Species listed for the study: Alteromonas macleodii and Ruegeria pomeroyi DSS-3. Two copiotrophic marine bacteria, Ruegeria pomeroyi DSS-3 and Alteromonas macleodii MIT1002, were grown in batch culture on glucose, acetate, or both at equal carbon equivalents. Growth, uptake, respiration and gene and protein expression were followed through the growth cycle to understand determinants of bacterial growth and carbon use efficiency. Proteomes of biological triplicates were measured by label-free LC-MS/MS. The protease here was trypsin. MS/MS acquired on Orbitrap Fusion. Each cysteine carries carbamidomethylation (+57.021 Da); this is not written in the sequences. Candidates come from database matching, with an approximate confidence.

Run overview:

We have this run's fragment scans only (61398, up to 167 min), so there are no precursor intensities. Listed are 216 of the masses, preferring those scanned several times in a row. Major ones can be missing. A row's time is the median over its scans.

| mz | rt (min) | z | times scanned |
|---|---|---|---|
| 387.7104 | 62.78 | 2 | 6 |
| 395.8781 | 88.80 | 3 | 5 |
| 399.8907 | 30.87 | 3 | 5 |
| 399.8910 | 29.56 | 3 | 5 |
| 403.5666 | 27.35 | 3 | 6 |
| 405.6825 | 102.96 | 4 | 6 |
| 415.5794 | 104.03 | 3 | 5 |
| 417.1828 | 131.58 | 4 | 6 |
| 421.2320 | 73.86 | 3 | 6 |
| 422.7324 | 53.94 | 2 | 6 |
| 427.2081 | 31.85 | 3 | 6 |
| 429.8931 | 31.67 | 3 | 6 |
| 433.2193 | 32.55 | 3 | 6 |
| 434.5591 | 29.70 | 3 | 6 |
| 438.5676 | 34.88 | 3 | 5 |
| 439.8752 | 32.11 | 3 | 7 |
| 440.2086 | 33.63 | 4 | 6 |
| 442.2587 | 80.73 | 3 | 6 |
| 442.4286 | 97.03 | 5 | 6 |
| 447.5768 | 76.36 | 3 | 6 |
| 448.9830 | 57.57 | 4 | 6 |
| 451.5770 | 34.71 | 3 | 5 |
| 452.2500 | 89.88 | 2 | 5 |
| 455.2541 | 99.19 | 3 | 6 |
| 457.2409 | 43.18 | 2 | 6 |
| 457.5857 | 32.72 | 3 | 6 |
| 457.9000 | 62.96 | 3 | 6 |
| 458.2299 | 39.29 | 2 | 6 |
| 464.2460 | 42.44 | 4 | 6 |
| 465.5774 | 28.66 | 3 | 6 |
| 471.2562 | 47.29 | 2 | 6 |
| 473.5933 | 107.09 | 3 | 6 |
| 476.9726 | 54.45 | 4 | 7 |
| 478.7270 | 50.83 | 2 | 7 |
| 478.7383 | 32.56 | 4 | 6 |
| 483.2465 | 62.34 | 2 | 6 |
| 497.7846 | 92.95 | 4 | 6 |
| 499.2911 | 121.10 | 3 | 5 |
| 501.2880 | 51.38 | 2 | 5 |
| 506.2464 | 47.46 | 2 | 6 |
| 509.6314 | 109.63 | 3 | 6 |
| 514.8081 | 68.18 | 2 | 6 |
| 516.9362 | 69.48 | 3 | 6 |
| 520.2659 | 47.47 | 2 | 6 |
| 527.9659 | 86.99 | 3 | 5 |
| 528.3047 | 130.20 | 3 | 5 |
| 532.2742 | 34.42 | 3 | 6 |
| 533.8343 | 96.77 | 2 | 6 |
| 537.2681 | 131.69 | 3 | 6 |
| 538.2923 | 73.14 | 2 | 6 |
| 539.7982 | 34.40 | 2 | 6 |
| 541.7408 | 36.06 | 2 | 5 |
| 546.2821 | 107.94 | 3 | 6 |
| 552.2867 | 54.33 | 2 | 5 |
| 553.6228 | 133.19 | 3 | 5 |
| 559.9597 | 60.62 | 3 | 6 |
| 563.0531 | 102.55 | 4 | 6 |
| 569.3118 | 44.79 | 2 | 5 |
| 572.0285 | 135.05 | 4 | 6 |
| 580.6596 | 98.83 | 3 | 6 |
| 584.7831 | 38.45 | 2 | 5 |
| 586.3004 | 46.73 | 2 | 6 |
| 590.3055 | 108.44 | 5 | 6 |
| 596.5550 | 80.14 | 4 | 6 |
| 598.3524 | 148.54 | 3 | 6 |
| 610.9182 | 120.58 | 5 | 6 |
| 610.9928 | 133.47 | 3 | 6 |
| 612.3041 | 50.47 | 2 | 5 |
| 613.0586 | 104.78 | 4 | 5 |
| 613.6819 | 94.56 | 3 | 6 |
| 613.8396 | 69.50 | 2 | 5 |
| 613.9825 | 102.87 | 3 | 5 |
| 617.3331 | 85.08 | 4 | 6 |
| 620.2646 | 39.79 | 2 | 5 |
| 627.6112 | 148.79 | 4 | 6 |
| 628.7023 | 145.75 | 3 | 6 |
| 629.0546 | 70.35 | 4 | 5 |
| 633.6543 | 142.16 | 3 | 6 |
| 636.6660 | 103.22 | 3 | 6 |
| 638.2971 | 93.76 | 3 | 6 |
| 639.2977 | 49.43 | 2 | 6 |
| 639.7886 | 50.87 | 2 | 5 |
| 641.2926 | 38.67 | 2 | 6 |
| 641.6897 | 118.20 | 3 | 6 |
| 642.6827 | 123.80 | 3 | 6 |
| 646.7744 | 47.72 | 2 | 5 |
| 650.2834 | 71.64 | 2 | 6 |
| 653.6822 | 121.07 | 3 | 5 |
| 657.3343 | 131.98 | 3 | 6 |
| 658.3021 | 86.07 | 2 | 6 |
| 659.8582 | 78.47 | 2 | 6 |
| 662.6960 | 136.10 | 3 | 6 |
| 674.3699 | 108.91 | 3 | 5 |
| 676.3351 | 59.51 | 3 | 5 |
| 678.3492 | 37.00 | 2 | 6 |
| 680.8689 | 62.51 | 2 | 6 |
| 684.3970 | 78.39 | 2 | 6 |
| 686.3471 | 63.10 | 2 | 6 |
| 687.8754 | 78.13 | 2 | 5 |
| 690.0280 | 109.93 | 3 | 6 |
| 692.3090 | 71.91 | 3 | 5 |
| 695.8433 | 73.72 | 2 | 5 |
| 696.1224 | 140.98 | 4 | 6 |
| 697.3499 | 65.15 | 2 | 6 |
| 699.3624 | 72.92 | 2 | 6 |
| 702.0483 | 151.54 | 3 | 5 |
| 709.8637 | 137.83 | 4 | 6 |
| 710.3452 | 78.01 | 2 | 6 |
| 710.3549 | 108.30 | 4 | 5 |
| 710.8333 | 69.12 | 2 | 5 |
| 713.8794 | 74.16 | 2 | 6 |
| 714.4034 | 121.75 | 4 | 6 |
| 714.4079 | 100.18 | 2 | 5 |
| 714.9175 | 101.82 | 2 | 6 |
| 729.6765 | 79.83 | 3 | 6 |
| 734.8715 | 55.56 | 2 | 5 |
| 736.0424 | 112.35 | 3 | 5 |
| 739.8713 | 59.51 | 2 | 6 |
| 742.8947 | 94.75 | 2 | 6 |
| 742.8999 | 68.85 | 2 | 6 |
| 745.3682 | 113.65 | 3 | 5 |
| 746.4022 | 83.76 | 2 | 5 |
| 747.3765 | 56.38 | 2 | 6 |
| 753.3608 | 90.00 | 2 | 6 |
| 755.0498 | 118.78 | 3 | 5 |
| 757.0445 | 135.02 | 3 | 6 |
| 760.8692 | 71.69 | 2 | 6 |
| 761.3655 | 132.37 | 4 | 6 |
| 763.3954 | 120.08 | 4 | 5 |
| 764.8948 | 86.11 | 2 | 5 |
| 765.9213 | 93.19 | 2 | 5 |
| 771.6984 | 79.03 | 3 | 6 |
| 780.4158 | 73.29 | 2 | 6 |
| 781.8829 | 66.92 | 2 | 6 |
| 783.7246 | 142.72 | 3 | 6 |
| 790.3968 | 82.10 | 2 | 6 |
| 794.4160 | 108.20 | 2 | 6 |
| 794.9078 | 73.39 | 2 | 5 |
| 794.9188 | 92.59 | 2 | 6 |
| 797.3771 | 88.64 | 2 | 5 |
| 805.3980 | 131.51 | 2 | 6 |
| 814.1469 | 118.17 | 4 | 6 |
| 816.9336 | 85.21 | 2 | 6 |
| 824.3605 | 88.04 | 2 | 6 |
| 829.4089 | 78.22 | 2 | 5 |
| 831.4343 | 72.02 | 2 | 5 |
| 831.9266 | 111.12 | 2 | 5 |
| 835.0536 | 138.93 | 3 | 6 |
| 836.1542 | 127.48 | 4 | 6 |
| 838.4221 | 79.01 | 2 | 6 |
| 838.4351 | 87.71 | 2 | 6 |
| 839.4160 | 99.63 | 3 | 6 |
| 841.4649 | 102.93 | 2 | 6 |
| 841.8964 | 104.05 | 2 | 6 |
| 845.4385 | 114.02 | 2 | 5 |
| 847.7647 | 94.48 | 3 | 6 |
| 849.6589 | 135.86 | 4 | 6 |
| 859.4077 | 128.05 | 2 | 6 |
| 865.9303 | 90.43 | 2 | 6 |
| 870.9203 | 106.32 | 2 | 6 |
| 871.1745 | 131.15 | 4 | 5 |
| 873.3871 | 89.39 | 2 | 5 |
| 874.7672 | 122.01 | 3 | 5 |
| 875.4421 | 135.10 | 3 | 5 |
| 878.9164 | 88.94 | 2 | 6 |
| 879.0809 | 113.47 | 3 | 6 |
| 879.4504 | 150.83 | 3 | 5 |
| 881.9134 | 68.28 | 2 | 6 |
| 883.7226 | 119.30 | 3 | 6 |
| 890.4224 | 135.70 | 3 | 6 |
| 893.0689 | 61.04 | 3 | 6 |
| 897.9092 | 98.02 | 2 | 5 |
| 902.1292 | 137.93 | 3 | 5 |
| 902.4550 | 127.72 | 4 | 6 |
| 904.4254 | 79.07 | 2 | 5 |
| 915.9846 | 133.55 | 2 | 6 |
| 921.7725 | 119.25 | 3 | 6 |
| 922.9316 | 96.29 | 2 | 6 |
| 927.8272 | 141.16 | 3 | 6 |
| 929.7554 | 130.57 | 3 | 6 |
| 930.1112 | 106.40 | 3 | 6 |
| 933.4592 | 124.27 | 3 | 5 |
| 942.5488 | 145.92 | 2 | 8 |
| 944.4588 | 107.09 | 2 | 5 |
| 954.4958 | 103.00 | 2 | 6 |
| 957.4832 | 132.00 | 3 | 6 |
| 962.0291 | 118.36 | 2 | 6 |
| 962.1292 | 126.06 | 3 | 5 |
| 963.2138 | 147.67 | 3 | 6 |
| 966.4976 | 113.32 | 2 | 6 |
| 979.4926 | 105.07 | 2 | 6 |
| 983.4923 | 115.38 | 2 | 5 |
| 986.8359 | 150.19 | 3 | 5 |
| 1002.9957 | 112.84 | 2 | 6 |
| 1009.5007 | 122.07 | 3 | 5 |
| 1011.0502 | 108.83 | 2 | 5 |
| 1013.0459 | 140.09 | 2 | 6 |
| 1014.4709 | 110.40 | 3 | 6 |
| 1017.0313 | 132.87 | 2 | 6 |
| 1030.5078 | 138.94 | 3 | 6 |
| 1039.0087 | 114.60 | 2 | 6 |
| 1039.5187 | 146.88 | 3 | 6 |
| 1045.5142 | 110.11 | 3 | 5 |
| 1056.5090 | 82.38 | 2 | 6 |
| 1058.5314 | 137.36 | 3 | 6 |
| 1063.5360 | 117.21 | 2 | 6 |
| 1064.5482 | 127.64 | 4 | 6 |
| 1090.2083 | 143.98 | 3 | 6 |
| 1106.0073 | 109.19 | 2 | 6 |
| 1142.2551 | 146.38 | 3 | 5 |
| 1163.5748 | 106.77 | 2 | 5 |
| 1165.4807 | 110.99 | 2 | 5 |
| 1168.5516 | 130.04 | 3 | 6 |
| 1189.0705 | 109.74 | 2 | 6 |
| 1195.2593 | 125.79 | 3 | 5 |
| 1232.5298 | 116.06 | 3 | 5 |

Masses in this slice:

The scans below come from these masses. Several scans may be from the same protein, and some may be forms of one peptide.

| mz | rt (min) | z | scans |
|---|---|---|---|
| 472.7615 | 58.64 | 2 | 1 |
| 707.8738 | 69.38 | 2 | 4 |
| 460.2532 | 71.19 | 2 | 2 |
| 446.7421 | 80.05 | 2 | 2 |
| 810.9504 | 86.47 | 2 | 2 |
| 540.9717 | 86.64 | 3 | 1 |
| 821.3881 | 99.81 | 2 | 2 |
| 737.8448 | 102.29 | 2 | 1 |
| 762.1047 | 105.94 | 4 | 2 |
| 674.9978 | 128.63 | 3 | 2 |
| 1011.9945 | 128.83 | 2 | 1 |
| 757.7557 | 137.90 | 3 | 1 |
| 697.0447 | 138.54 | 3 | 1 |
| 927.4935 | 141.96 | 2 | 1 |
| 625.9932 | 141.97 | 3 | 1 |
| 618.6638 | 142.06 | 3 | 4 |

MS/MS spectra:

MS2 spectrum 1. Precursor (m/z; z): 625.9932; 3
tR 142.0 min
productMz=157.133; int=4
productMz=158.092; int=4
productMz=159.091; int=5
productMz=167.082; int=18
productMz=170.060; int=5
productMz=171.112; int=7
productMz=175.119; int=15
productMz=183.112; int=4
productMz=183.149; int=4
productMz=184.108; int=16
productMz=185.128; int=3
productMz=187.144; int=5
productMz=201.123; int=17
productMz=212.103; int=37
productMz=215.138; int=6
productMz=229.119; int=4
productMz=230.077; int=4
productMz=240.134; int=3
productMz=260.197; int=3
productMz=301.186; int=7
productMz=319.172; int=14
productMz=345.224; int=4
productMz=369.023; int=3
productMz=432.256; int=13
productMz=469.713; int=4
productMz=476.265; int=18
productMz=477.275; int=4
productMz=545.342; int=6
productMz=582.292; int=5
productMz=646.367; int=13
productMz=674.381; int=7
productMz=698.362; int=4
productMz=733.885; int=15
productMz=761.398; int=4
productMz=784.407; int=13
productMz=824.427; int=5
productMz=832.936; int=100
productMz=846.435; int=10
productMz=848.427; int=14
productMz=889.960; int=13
Identified fragments:
175.119  y1 +R
319.172  y3 +SG
432.256  y4 +L
545.342  y5 +I
674.381  y6 +E
698.362  y13++
733.885  y14++ +A
784.407  y15++ +T
832.936  y16++ +P
889.960  y17++ +N
212.103  b2 +PN
158.092  y1-NH3
824.427  y16-NH3++
184.108  a2
171.112  int(IG)
183.112  int(LS-H2O)
201.123  int(LS)
Likeliest peptide: PNPTAAMLVIGDEILSGR and a sodium ion in place of a proton (+21.982 Da), position not fixed by the fragments, probable

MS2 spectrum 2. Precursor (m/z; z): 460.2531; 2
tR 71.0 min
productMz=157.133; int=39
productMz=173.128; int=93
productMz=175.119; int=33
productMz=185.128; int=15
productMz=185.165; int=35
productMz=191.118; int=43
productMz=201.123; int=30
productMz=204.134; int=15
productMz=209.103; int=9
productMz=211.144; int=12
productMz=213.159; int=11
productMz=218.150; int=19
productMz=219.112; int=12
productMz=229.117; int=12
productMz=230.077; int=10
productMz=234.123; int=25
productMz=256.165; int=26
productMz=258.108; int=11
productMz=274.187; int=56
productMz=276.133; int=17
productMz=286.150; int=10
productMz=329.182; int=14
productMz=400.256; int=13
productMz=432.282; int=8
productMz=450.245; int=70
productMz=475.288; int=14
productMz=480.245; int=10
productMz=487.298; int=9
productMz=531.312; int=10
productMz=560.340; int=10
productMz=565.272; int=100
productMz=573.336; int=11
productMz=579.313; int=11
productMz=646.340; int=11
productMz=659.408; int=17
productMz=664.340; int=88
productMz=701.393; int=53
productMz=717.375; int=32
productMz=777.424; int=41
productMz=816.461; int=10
Identified fragments:
175.119  y1 +R
450.245  y3 +FQ
565.272  y4 +D
664.340  y5 +V
777.424  y6 +L
256.165  b3 +AAL
286.150  y2-NH3
Likeliest peptide: AALVDFQR, probable; AFGAAIDVR, outside chance

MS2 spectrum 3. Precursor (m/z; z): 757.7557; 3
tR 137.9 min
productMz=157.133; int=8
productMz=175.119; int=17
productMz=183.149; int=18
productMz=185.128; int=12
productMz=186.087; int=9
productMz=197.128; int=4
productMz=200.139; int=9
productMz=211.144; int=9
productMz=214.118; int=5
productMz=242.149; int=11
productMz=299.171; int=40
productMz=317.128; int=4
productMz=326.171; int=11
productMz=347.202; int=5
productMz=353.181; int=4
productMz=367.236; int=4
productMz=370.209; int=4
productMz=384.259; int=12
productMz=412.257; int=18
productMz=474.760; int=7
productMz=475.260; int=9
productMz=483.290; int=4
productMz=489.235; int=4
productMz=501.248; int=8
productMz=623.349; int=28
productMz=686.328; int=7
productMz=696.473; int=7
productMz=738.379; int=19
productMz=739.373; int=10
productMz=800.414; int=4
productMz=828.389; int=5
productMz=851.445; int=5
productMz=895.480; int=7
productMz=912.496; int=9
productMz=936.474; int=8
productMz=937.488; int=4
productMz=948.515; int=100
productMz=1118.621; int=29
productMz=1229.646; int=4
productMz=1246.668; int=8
Identified fragments:
175.119  y1 +R
347.202  y3 +AT
623.349  y5 +YI
738.379  y6 +D
948.515  y8 +PI
474.760  y8++
1118.621  y10 +GL
1246.668  y11 +Q
185.128  b2 +IA
299.171  b3 +N
412.257  b4 +I
912.496  b9
1229.646  y11-NH3
157.133  a2
384.259  a4
183.149  int(LP-CO)
186.087  int(AN)
211.144  int(LP)
242.149  int(QI)
317.128  int(GMQ)
326.171  int(PID)
370.209  int(QIQ)
489.235  int(PIDY)
501.248  int(MQIQ)
Likeliest peptide: IANILAGMQIQGLPIDYIATR, secure

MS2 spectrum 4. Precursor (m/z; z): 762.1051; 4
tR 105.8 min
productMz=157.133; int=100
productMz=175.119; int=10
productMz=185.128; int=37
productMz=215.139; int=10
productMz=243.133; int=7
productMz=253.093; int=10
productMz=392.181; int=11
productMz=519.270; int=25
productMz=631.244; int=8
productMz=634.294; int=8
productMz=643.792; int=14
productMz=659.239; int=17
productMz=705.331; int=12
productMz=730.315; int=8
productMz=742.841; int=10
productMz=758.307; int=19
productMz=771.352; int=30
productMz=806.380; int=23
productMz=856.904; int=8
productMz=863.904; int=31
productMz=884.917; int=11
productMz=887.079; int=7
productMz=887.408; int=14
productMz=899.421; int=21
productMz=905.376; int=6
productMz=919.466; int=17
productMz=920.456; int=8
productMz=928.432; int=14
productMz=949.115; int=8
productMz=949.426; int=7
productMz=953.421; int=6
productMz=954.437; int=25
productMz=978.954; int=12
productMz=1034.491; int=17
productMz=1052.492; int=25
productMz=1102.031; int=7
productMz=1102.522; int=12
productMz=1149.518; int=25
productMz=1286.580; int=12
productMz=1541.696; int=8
Identified fragments:
175.119  y1 +R
519.270  y4 +CIA
634.294  y5 +D
705.331  y6 +A
806.380  y7 +T
919.466  y8 +I
1034.491  y9 +D
1149.518  y10 +D
1286.580  y11 +H
643.792  y11++
742.841  y13++ +PT
1541.696  y14 +G
771.352  y14++
884.917  y17++ +GGI
928.432  y18++ +S
978.954  y19++ +T
1052.492  y20++ +F
1102.031  y21++ +V
887.079  y25+++
954.437  y27+++ +SD
185.128  b2 +AL
157.133  a2
215.139  int(IT)
253.093  int(DH)
887.408  y25+++ isotope
Likeliest peptide: ALSDGFDHVFTSGGIGPTHDDITADCIAR, secure

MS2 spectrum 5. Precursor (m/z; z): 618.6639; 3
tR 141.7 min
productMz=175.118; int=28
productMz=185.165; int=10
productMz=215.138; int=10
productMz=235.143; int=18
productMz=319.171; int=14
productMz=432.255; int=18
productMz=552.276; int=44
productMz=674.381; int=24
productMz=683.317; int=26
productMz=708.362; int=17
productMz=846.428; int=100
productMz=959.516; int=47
Against scan 1, this peptide measures about 21.99 Da lighter. Recurring here: that scan's y1, y3, y4 and y6.
Identified fragments:
175.118  y1 +R
319.171  y3 +SG
432.255  y4 +L
674.381  y6 +EI
846.428  y8 +GD
959.516  y9 +I
552.276  b6
683.317  b7 +M
Likeliest peptide: PNPTAAMLVIGDEILSGR, probable

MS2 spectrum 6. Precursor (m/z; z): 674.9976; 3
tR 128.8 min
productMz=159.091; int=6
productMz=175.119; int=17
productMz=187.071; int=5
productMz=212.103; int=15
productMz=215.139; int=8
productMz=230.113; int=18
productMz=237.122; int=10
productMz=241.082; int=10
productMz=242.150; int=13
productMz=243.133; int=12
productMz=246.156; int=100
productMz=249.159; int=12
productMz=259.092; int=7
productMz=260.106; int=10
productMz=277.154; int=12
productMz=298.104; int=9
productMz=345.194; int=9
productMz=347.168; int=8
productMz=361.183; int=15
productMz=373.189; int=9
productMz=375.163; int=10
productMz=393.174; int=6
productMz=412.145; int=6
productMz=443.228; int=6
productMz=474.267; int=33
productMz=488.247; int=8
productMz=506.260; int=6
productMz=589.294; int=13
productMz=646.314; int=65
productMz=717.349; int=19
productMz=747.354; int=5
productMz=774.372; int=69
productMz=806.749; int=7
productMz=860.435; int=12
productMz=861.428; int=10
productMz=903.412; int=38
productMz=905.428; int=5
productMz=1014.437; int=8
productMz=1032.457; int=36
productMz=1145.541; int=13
Identified fragments:
175.119  y1 +R
246.156  y2 +A
361.183  y3 +D
474.267  y4 +L
589.294  y5 +D
646.314  y6 +G
717.349  y7 +A
774.372  y8 +G
903.412  y9 +E
1032.457  y10 +E
1145.541  y11 +I
230.113  b3 +GAT
393.174  b4 +Y
506.260  b5 +L
212.103  b3-H2O
375.163  b4-H2O
488.247  b5-H2O
747.354  b8-H2O
860.435  b9-H2O
187.071  int(EG)
215.139  int(IE-CO)
241.082  int(EE-H2O)
242.150  int(AGL)
243.133  int(IE)
249.159  int(YL-CO)
259.092  int(EE)
260.106  int(MAG)
277.154  int(YL)
373.189  int(LMAG)
Likeliest peptide: GATYLMAGLIEEGAGDLDAR, secure

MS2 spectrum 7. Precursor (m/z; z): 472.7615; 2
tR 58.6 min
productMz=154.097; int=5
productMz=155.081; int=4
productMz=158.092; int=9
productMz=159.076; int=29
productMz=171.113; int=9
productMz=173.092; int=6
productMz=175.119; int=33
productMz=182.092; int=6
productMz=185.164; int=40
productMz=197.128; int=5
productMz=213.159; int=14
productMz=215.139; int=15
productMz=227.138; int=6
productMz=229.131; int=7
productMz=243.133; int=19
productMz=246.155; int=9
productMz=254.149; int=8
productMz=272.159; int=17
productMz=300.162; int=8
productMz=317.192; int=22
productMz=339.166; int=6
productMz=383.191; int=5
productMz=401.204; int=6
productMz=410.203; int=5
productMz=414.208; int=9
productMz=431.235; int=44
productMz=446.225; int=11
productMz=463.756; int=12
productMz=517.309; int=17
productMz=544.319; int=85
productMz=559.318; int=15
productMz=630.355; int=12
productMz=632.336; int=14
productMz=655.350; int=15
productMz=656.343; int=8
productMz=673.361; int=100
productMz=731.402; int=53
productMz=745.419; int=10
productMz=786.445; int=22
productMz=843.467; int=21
Identified fragments:
175.119  y1 +R
246.155  y2 +A
317.192  y3 +A
431.235  y4 +N
544.319  y5 +L
673.361  y6 +E
786.445  y7 +L
843.467  y8 +G
159.076  b2 +TG
272.159  b3 +L
401.204  b4 +E
158.092  y1-NH3
229.131  y2-NH3
414.208  y4-NH3
655.350  y6-H2O
254.149  b3-H2O
383.191  b4-H2O
463.756  prec-H2O++
171.113  int(GL)
215.139  int(LE-CO)
243.133  int(LE)
Likeliest peptide: TGLELNAAR, secure

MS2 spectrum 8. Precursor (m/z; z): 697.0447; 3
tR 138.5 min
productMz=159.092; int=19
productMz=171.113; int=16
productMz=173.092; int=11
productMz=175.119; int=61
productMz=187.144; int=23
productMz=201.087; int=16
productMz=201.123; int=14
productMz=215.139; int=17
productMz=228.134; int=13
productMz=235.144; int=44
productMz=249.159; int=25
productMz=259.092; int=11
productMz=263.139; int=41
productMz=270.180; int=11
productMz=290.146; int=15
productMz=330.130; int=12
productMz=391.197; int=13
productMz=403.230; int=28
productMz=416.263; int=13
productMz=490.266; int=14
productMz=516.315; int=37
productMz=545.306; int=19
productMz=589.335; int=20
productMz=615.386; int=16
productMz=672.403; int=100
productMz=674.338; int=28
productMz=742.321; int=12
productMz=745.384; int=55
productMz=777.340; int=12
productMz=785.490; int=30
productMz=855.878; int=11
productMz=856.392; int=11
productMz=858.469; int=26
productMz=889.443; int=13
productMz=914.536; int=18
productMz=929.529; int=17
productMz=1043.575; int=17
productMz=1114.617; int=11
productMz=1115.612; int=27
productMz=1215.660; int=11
Identified fragments:
175.119  y1 +R
290.146  y2 +D
403.230  y3 +L
516.315  y4 +L
615.386  y5 +V
672.403  y6 +G
785.490  y7 +L
914.536  y8 +E
1043.575  y9 +E
1114.617  y10 +A
1215.660  y11 +T
263.139  b2 +VY
490.266  b5 +VGA
589.335  b6 +V
235.144  a2
171.113  int(AV)
173.092  int(TA)
187.144  int(IT-CO)
201.087  int(AE)
215.139  int(IT)
228.134  int(VGA)
259.092  int(EE)
270.180  int(LGV)
330.130  int(AEE)
391.197  int(YVGA)
Likeliest peptide: VYVGAVGDITAEELGVLLDR, secure

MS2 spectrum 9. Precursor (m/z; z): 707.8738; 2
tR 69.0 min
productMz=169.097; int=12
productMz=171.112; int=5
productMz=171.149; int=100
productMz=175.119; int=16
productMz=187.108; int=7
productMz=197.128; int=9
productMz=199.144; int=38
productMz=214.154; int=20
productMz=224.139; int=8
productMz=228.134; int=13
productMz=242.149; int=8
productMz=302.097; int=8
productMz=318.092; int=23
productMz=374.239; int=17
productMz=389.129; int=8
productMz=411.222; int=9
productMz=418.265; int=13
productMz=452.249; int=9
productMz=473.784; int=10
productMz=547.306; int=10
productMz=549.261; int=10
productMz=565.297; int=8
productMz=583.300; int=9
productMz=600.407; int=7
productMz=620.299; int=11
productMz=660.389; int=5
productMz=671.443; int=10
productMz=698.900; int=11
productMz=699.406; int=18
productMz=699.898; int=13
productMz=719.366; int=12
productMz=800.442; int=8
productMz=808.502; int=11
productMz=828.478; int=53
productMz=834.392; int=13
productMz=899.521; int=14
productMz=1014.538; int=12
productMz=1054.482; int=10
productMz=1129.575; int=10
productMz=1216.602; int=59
Identified fragments:
418.265  y4
547.306  y5 +E
660.389  y6 +I
828.478  y8 +PA
899.521  y9 +A
1014.538  y10 +D
1129.575  y11 +D
565.297  y11++
1216.602  y12 +S
199.144  b2 +VV
171.149  a2
169.097  int(AP)
171.112  int(AV)
187.108  int(VS)
302.097  int(DDA)
318.092  int(SDD)
389.129  int(SDDA)
411.222  int(PAIE)
Likeliest peptide: VVSDDAPAIETAVK, secure

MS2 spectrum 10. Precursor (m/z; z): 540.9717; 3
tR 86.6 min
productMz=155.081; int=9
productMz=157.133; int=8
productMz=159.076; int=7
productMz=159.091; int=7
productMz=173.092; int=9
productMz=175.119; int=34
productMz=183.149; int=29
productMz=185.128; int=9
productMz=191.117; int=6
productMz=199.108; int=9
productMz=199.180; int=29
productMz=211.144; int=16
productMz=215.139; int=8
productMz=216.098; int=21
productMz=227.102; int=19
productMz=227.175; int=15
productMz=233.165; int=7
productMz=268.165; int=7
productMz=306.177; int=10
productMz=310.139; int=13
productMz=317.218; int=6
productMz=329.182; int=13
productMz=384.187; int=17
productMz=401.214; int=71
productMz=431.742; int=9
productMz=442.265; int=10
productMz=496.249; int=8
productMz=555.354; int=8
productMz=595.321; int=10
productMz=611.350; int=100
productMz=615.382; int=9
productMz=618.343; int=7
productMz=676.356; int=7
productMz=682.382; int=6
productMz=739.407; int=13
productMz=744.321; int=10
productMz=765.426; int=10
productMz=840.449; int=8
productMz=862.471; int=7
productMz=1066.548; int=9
Identified fragments:
175.119  y1 +R
401.214  y3 +PE
611.350  y5 +PI
306.177  y5++
682.382  y6 +A
739.407  y7 +G
840.449  y8 +T
1066.548  y10 +PE
227.175  b2 +LL
442.265  b4 +SQ
555.354  b5 +L
384.187  y3-NH3
199.180  a2
159.076  int(TG)
183.149  int(LP-CO)
199.108  int(PE-CO)
211.144  int(LP)
216.098  int(SQ)
227.102  int(PE)
329.182  int(LSQ)
Likeliest peptide: LLSQLPETGAPIPER, secure

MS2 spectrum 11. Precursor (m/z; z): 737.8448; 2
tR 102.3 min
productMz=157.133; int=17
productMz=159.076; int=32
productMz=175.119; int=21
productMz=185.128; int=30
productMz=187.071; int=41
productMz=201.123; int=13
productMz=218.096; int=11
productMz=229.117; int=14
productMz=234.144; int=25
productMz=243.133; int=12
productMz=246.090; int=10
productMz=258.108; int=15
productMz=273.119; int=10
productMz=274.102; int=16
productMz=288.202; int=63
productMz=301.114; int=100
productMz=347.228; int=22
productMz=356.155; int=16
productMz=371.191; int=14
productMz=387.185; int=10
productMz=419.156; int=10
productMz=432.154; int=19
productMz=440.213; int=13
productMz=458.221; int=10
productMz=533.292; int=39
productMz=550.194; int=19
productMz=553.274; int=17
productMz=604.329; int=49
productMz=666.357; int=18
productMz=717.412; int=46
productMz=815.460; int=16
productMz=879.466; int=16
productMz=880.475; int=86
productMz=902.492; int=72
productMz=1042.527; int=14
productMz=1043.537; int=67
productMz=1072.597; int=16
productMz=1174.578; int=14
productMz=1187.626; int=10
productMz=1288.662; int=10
Identified fragments:
234.144  y2 +SK
347.228  y3 +L
533.292  y5 +GE
604.329  y6 +A
717.412  y7 +L
880.475  y8 +Y
1043.537  y9 +Y
1174.578  y10 +M
187.071  b2 +DA
301.114  b3 +N
432.154  b4 +M
159.076  a2
273.119  a3
201.123  int(LS)
218.096  int(NM-CO)
243.133  int(EL)
246.090  int(NM)
258.108  int(AGE)
371.191  int(LAGE)
387.185  int(GELS)
Likeliest peptide: DANMYYLAGELSK, secure
Likely also present: LATDGISAEVIDLR, 2+, precursor 736.90. Ions: y1 175.119, b2 185.128, y2 288.202, b5 458.221, y7 815.460, y8 902.492, y10 1072.597, y11 1187.626

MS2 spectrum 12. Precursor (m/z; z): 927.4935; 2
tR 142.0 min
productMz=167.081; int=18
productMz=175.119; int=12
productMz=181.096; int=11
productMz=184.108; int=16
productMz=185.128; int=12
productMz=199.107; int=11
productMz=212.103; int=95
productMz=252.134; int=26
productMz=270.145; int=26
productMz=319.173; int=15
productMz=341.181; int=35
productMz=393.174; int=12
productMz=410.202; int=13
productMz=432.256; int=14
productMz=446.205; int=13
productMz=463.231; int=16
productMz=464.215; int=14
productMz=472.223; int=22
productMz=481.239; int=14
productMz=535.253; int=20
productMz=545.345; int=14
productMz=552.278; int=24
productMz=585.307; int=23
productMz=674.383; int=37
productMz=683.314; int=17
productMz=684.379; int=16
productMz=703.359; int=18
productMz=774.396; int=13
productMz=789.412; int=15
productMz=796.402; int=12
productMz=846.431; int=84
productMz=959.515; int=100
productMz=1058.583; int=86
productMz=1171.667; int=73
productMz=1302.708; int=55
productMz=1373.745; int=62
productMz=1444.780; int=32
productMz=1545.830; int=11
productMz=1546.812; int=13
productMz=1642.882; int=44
Same neutral mass as scan 5, in a different charge state and at about the same time. Recurring here: scan 5's b6, b7, y1, y3, y4, y6, y8 and y9.
Identified fragments:
175.119  y1 +R
319.173  y3 +SG
432.256  y4 +L
545.345  y5 +I
674.383  y6 +E
789.412  y7 +D
846.431  y8 +G
959.515  y9 +I
1058.583  y10 +V
1171.667  y11 +L
1302.708  y12 +M
1373.745  y13 +A
1444.780  y14 +A
1545.830  y15 +T
1642.882  y16 +P
212.103  b2 +PN
410.202  b4 +PT
481.239  b5 +A
552.278  b6 +A
683.314  b7 +M
796.402  b8 +L
393.174  b4-NH3
463.231  b5-H2O
464.215  b5-NH3
535.253  b6-NH3
184.108  a2
181.096  int(PT-H2O)
199.107  int(PT)
252.134  int(PTA-H2O)
270.145  int(PTA)
341.181  int(PTAA)
472.223  int(PTAAM)
585.307  int(PTAAML)
Likeliest peptide: PNPTAAMLVIGDEILSGR, probable

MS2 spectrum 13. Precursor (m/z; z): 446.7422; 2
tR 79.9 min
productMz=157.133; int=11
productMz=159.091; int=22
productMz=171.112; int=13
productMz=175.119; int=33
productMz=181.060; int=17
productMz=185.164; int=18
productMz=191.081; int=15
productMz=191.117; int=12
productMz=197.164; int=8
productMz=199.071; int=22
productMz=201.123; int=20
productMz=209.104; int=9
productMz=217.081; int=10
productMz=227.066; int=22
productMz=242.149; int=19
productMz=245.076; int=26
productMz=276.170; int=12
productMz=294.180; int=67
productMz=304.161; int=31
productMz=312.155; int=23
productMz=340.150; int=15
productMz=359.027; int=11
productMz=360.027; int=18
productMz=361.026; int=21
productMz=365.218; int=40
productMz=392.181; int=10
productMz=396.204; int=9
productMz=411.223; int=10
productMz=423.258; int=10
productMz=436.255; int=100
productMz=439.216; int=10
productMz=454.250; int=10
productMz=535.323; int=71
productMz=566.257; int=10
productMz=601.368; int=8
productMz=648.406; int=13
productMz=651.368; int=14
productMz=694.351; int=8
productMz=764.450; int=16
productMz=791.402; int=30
Identified fragments:
294.180  y2 +FK
365.218  y3 +A
436.255  y4 +A
535.323  y5 +V
648.406  y6 +I
245.076  b2 +ED
276.170  y2-H2O
227.066  b2-H2O
340.150  b3-H2O
439.216  b4-H2O
217.081  a2
171.112  int(VA)
242.149  int(VAA)
Likeliest peptide: EDIVAAFK, secure

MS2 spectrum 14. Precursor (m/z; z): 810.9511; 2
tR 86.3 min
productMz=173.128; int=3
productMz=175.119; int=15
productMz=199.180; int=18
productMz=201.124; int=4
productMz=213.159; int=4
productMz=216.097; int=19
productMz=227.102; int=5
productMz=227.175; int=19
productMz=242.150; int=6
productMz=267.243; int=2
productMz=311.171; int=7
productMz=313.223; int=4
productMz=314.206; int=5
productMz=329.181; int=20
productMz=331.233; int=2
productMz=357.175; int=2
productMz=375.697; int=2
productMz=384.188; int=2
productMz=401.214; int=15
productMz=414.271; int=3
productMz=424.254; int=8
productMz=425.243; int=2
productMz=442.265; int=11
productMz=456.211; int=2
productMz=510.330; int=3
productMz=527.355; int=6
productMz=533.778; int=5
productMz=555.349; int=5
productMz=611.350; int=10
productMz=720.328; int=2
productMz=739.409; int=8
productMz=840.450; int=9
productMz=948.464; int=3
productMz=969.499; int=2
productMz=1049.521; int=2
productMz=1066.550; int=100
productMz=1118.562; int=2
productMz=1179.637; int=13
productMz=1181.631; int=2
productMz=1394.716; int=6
The same neutral mass as scan 10, in a different charge state and at about the same time. Shared peaks include scan 10's b4, b5, y1, y3, y5, y7, y8 and y10.
Identified fragments:
175.119  y1 +R
401.214  y3 +PE
611.350  y5 +PI
739.409  y7 +GA
840.450  y8 +T
969.499  y9 +E
1066.550  y10 +P
533.778  y10++
1179.637  y11 +L
1394.716  y13 +SQ
227.175  b2 +LL
314.206  b3 +S
442.265  b4 +Q
555.349  b5 +L
384.188  y3-NH3
1049.521  y10-NH3
424.254  b4-H2O
425.243  b4-NH3
199.180  a2
414.271  a4
527.355  a5
173.128  int(LS-CO)
201.124  int(LS)
216.097  int(SQ)
227.102  int(PE)
242.150  int(QL)
311.171  int(LSQ-H2O)
329.181  int(LSQ)
456.211  int(PETGA)
Likeliest peptide: LLSQLPETGAPIPER, secure

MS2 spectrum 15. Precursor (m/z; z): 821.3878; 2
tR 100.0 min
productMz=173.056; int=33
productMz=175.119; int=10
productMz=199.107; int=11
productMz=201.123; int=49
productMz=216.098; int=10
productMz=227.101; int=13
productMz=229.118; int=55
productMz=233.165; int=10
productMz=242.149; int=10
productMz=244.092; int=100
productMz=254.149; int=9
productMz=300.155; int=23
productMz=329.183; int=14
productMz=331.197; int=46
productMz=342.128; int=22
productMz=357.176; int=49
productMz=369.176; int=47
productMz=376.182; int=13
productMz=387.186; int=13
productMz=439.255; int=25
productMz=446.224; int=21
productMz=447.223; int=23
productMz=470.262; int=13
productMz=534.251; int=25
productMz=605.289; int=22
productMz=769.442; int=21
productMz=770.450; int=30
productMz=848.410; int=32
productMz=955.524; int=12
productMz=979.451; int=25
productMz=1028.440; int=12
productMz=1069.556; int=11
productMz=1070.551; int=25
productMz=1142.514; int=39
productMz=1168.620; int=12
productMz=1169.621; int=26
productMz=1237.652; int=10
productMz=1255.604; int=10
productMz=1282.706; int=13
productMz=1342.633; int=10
Identified fragments:
376.182  y3 +NDK
447.223  y4 +A
534.251  y5 +S
605.289  y6 +A
848.410  y9 +GSV
979.451  y10 +M
1142.514  y11 +Y
1255.604  y12 +I
1342.633  y13 +S
229.118  b2 +DL
300.155  b3 +A
387.186  b4 +S
369.176  b4-H2O
201.123  a2
329.183  int(VASA)
Likeliest peptide: DLASIYMGSVASANDK, probable

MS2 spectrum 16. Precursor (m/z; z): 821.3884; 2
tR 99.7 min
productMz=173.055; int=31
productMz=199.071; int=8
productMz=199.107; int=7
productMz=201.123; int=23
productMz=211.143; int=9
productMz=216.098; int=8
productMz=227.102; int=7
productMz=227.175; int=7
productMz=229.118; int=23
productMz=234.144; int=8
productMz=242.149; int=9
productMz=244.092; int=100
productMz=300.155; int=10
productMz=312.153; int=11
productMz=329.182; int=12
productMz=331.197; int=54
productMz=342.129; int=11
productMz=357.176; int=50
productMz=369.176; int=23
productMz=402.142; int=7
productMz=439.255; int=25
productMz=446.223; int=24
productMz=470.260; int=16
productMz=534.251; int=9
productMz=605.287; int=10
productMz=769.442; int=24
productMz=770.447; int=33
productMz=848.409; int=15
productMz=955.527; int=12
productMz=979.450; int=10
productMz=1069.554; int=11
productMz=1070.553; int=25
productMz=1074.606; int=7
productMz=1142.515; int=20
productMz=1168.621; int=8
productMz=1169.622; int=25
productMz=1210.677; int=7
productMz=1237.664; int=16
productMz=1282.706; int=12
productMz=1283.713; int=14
The same precursor as scan 15 and at about the same time. The peaks in common include that scan's b2, b3, y5, y6, y9, y10 and y11.
Identified fragments:
534.251  y5
605.287  y6 +A
848.409  y9 +GSV
979.450  y10 +M
1142.515  y11 +Y
229.118  b2 +DL
300.155  b3 +A
369.176  b4-H2O
201.123  a2
Likeliest peptide: DLASIYMGSVASANDK, probable

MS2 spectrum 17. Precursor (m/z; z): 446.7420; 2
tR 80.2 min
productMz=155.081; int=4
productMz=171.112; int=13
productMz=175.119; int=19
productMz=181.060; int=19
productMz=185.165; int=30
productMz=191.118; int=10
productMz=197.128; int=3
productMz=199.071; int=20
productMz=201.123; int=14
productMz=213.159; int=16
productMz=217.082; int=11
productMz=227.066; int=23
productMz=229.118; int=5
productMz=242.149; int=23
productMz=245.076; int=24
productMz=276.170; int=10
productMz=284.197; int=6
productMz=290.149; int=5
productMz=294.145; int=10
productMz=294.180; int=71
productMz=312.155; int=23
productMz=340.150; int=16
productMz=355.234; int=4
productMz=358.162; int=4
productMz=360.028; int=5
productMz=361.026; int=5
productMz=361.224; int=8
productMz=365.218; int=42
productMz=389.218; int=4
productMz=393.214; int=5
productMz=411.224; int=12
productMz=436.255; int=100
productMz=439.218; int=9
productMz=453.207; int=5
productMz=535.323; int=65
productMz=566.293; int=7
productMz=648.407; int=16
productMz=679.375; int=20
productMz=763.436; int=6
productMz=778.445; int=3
Same precursor as scan 13 and at about the same time. Shared peaks include that scan's b2, y2, y3, y4, y5 and y6.
Identified fragments:
294.180  y2 +FK
365.218  y3 +A
436.255  y4 +A
535.323  y5 +V
648.407  y6 +I
763.436  y7 +D
245.076  b2 +ED
358.162  b3 +I
276.170  y2-H2O
227.066  b2-H2O
340.150  b3-H2O
439.218  b4-H2O
217.082  a2
171.112  int(VA)
201.123  int(DI-CO)
229.118  int(DI)
242.149  int(VAA)
284.197  int(IVA)
290.149  int(AAF)
355.234  int(IVAA)
389.218  int(VAAF)
Likeliest peptide: EDIVAAFK, secure
Likely also present: IVLLYDR, 2+, precursor 446.27. Ions: y1 175.119, b2 213.159, y3 453.207, y4 566.293, y5 679.375, y6 778.445

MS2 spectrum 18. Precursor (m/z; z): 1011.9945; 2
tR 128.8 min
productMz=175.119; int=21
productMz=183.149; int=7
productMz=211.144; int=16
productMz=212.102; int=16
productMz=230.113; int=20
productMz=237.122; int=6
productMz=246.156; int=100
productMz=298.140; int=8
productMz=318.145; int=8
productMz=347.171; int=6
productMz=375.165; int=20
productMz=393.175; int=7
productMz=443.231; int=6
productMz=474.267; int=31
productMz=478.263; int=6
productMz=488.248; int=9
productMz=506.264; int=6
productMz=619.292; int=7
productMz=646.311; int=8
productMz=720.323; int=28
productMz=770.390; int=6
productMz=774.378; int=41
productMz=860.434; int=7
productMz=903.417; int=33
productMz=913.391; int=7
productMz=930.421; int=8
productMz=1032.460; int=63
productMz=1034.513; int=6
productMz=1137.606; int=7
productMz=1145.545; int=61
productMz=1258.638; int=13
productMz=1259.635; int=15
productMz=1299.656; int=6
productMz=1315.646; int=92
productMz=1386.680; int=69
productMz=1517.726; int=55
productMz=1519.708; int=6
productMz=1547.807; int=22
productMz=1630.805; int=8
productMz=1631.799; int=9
The same neutral mass as scan 6, in a different charge state and at about the same time. Shared peaks include scan 6's y1, y2, y4, y6, y8, y9, y10 and y11.
Identified fragments:
175.119  y1 +R
246.156  y2 +A
474.267  y4 +LD
646.311  y6 +GD
774.378  y8 +GA
903.417  y9 +E
1032.460  y10 +E
1145.545  y11 +I
1258.638  y12 +L
1315.646  y13 +G
1386.680  y14 +A
1517.726  y15 +M
1630.805  y16 +L
230.113  b3 +GAT
393.175  b4 +Y
506.264  b5 +L
212.102  b3-H2O
375.165  b4-H2O
488.248  b5-H2O
619.292  b6-H2O
860.434  b9-H2O
478.263  a5
1259.635  y12 isotope
1631.799  y16 isotope
Likeliest peptide: GATYLMAGLIEEGAGDLDAR, secure

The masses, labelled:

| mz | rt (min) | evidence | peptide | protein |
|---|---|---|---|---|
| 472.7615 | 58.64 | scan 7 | TGLELNAAR | Molybdenum cofactor biosynthesis domain protein (Q5LM04) |
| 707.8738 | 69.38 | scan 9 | VVSDDAPAIETAVK | Molybdenum cofactor biosynthesis domain protein (Q5LM04) |
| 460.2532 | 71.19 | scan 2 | AALVDFQR | - |
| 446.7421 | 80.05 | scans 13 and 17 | EDIVAAFK | Peptidase, M16 family (Q5LN42) |
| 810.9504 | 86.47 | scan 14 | LLSQLPETGAPIPER | Peptidase, M16 family (Q5LN42) |
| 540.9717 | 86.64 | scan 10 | LLSQLPETGAPIPER | Peptidase, M16 family (Q5LN42) |
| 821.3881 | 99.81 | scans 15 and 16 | DLASIYMGSVASANDK | Peptidase, M16 family (Q5LN42) |
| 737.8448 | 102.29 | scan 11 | DANMYYLAGELSK | Molybdenum cofactor biosynthesis domain protein (Q5LM04) |
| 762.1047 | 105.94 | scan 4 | ALSDGFDHVFTSGGIGPTHDDITADCIAR | Molybdenum cofactor biosynthesis domain protein (Q5LM04) |
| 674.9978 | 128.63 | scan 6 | GATYLMAGLIEEGAGDLDAR | Peptidase, M16 family (Q5LN42) |
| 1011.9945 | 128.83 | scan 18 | GATYLMAGLIEEGAGDLDAR | Peptidase, M16 family (Q5LN42) |
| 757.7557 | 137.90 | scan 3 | IANILAGMQIQGLPIDYIATR | Peptidase, M16 family (Q5LN42) |
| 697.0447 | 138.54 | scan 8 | VYVGAVGDITAEELGVLLDR | Peptidase, M16 family (Q5LN42) |
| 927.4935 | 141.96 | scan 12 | PNPTAAMLVIGDEILSGR | Molybdenum cofactor biosynthesis domain protein (Q5LM04) |
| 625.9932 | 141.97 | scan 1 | PNPTAAMLVIGDEILSGR + a sodium ion in place of a proton (+21.982 Da) (site open) | Molybdenum cofactor biosynthesis domain protein (Q5LM04) |
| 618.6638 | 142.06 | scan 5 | PNPTAAMLVIGDEILSGR | Molybdenum cofactor biosynthesis domain protein (Q5LM04) |

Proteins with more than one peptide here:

- Scans 1, 4, 5, 7, 9, 11 and 12: 5 peptides of Molybdenum cofactor biosynthesis domain protein (SPO3759, Q5LM04). These scans cover residues 2-19, 22-34, 44-86 and 109-117 of its 240 residues.
- Scans 3, 6, 8, 10, 13, 14, 15, 16, 17 and 18: 6 peptides of Peptidase, M16 family (SPO3370, Q5LN42). These scans cover residues 64-83, 190-197, 205-239, 315-330 and 376-396 of its 436 residues.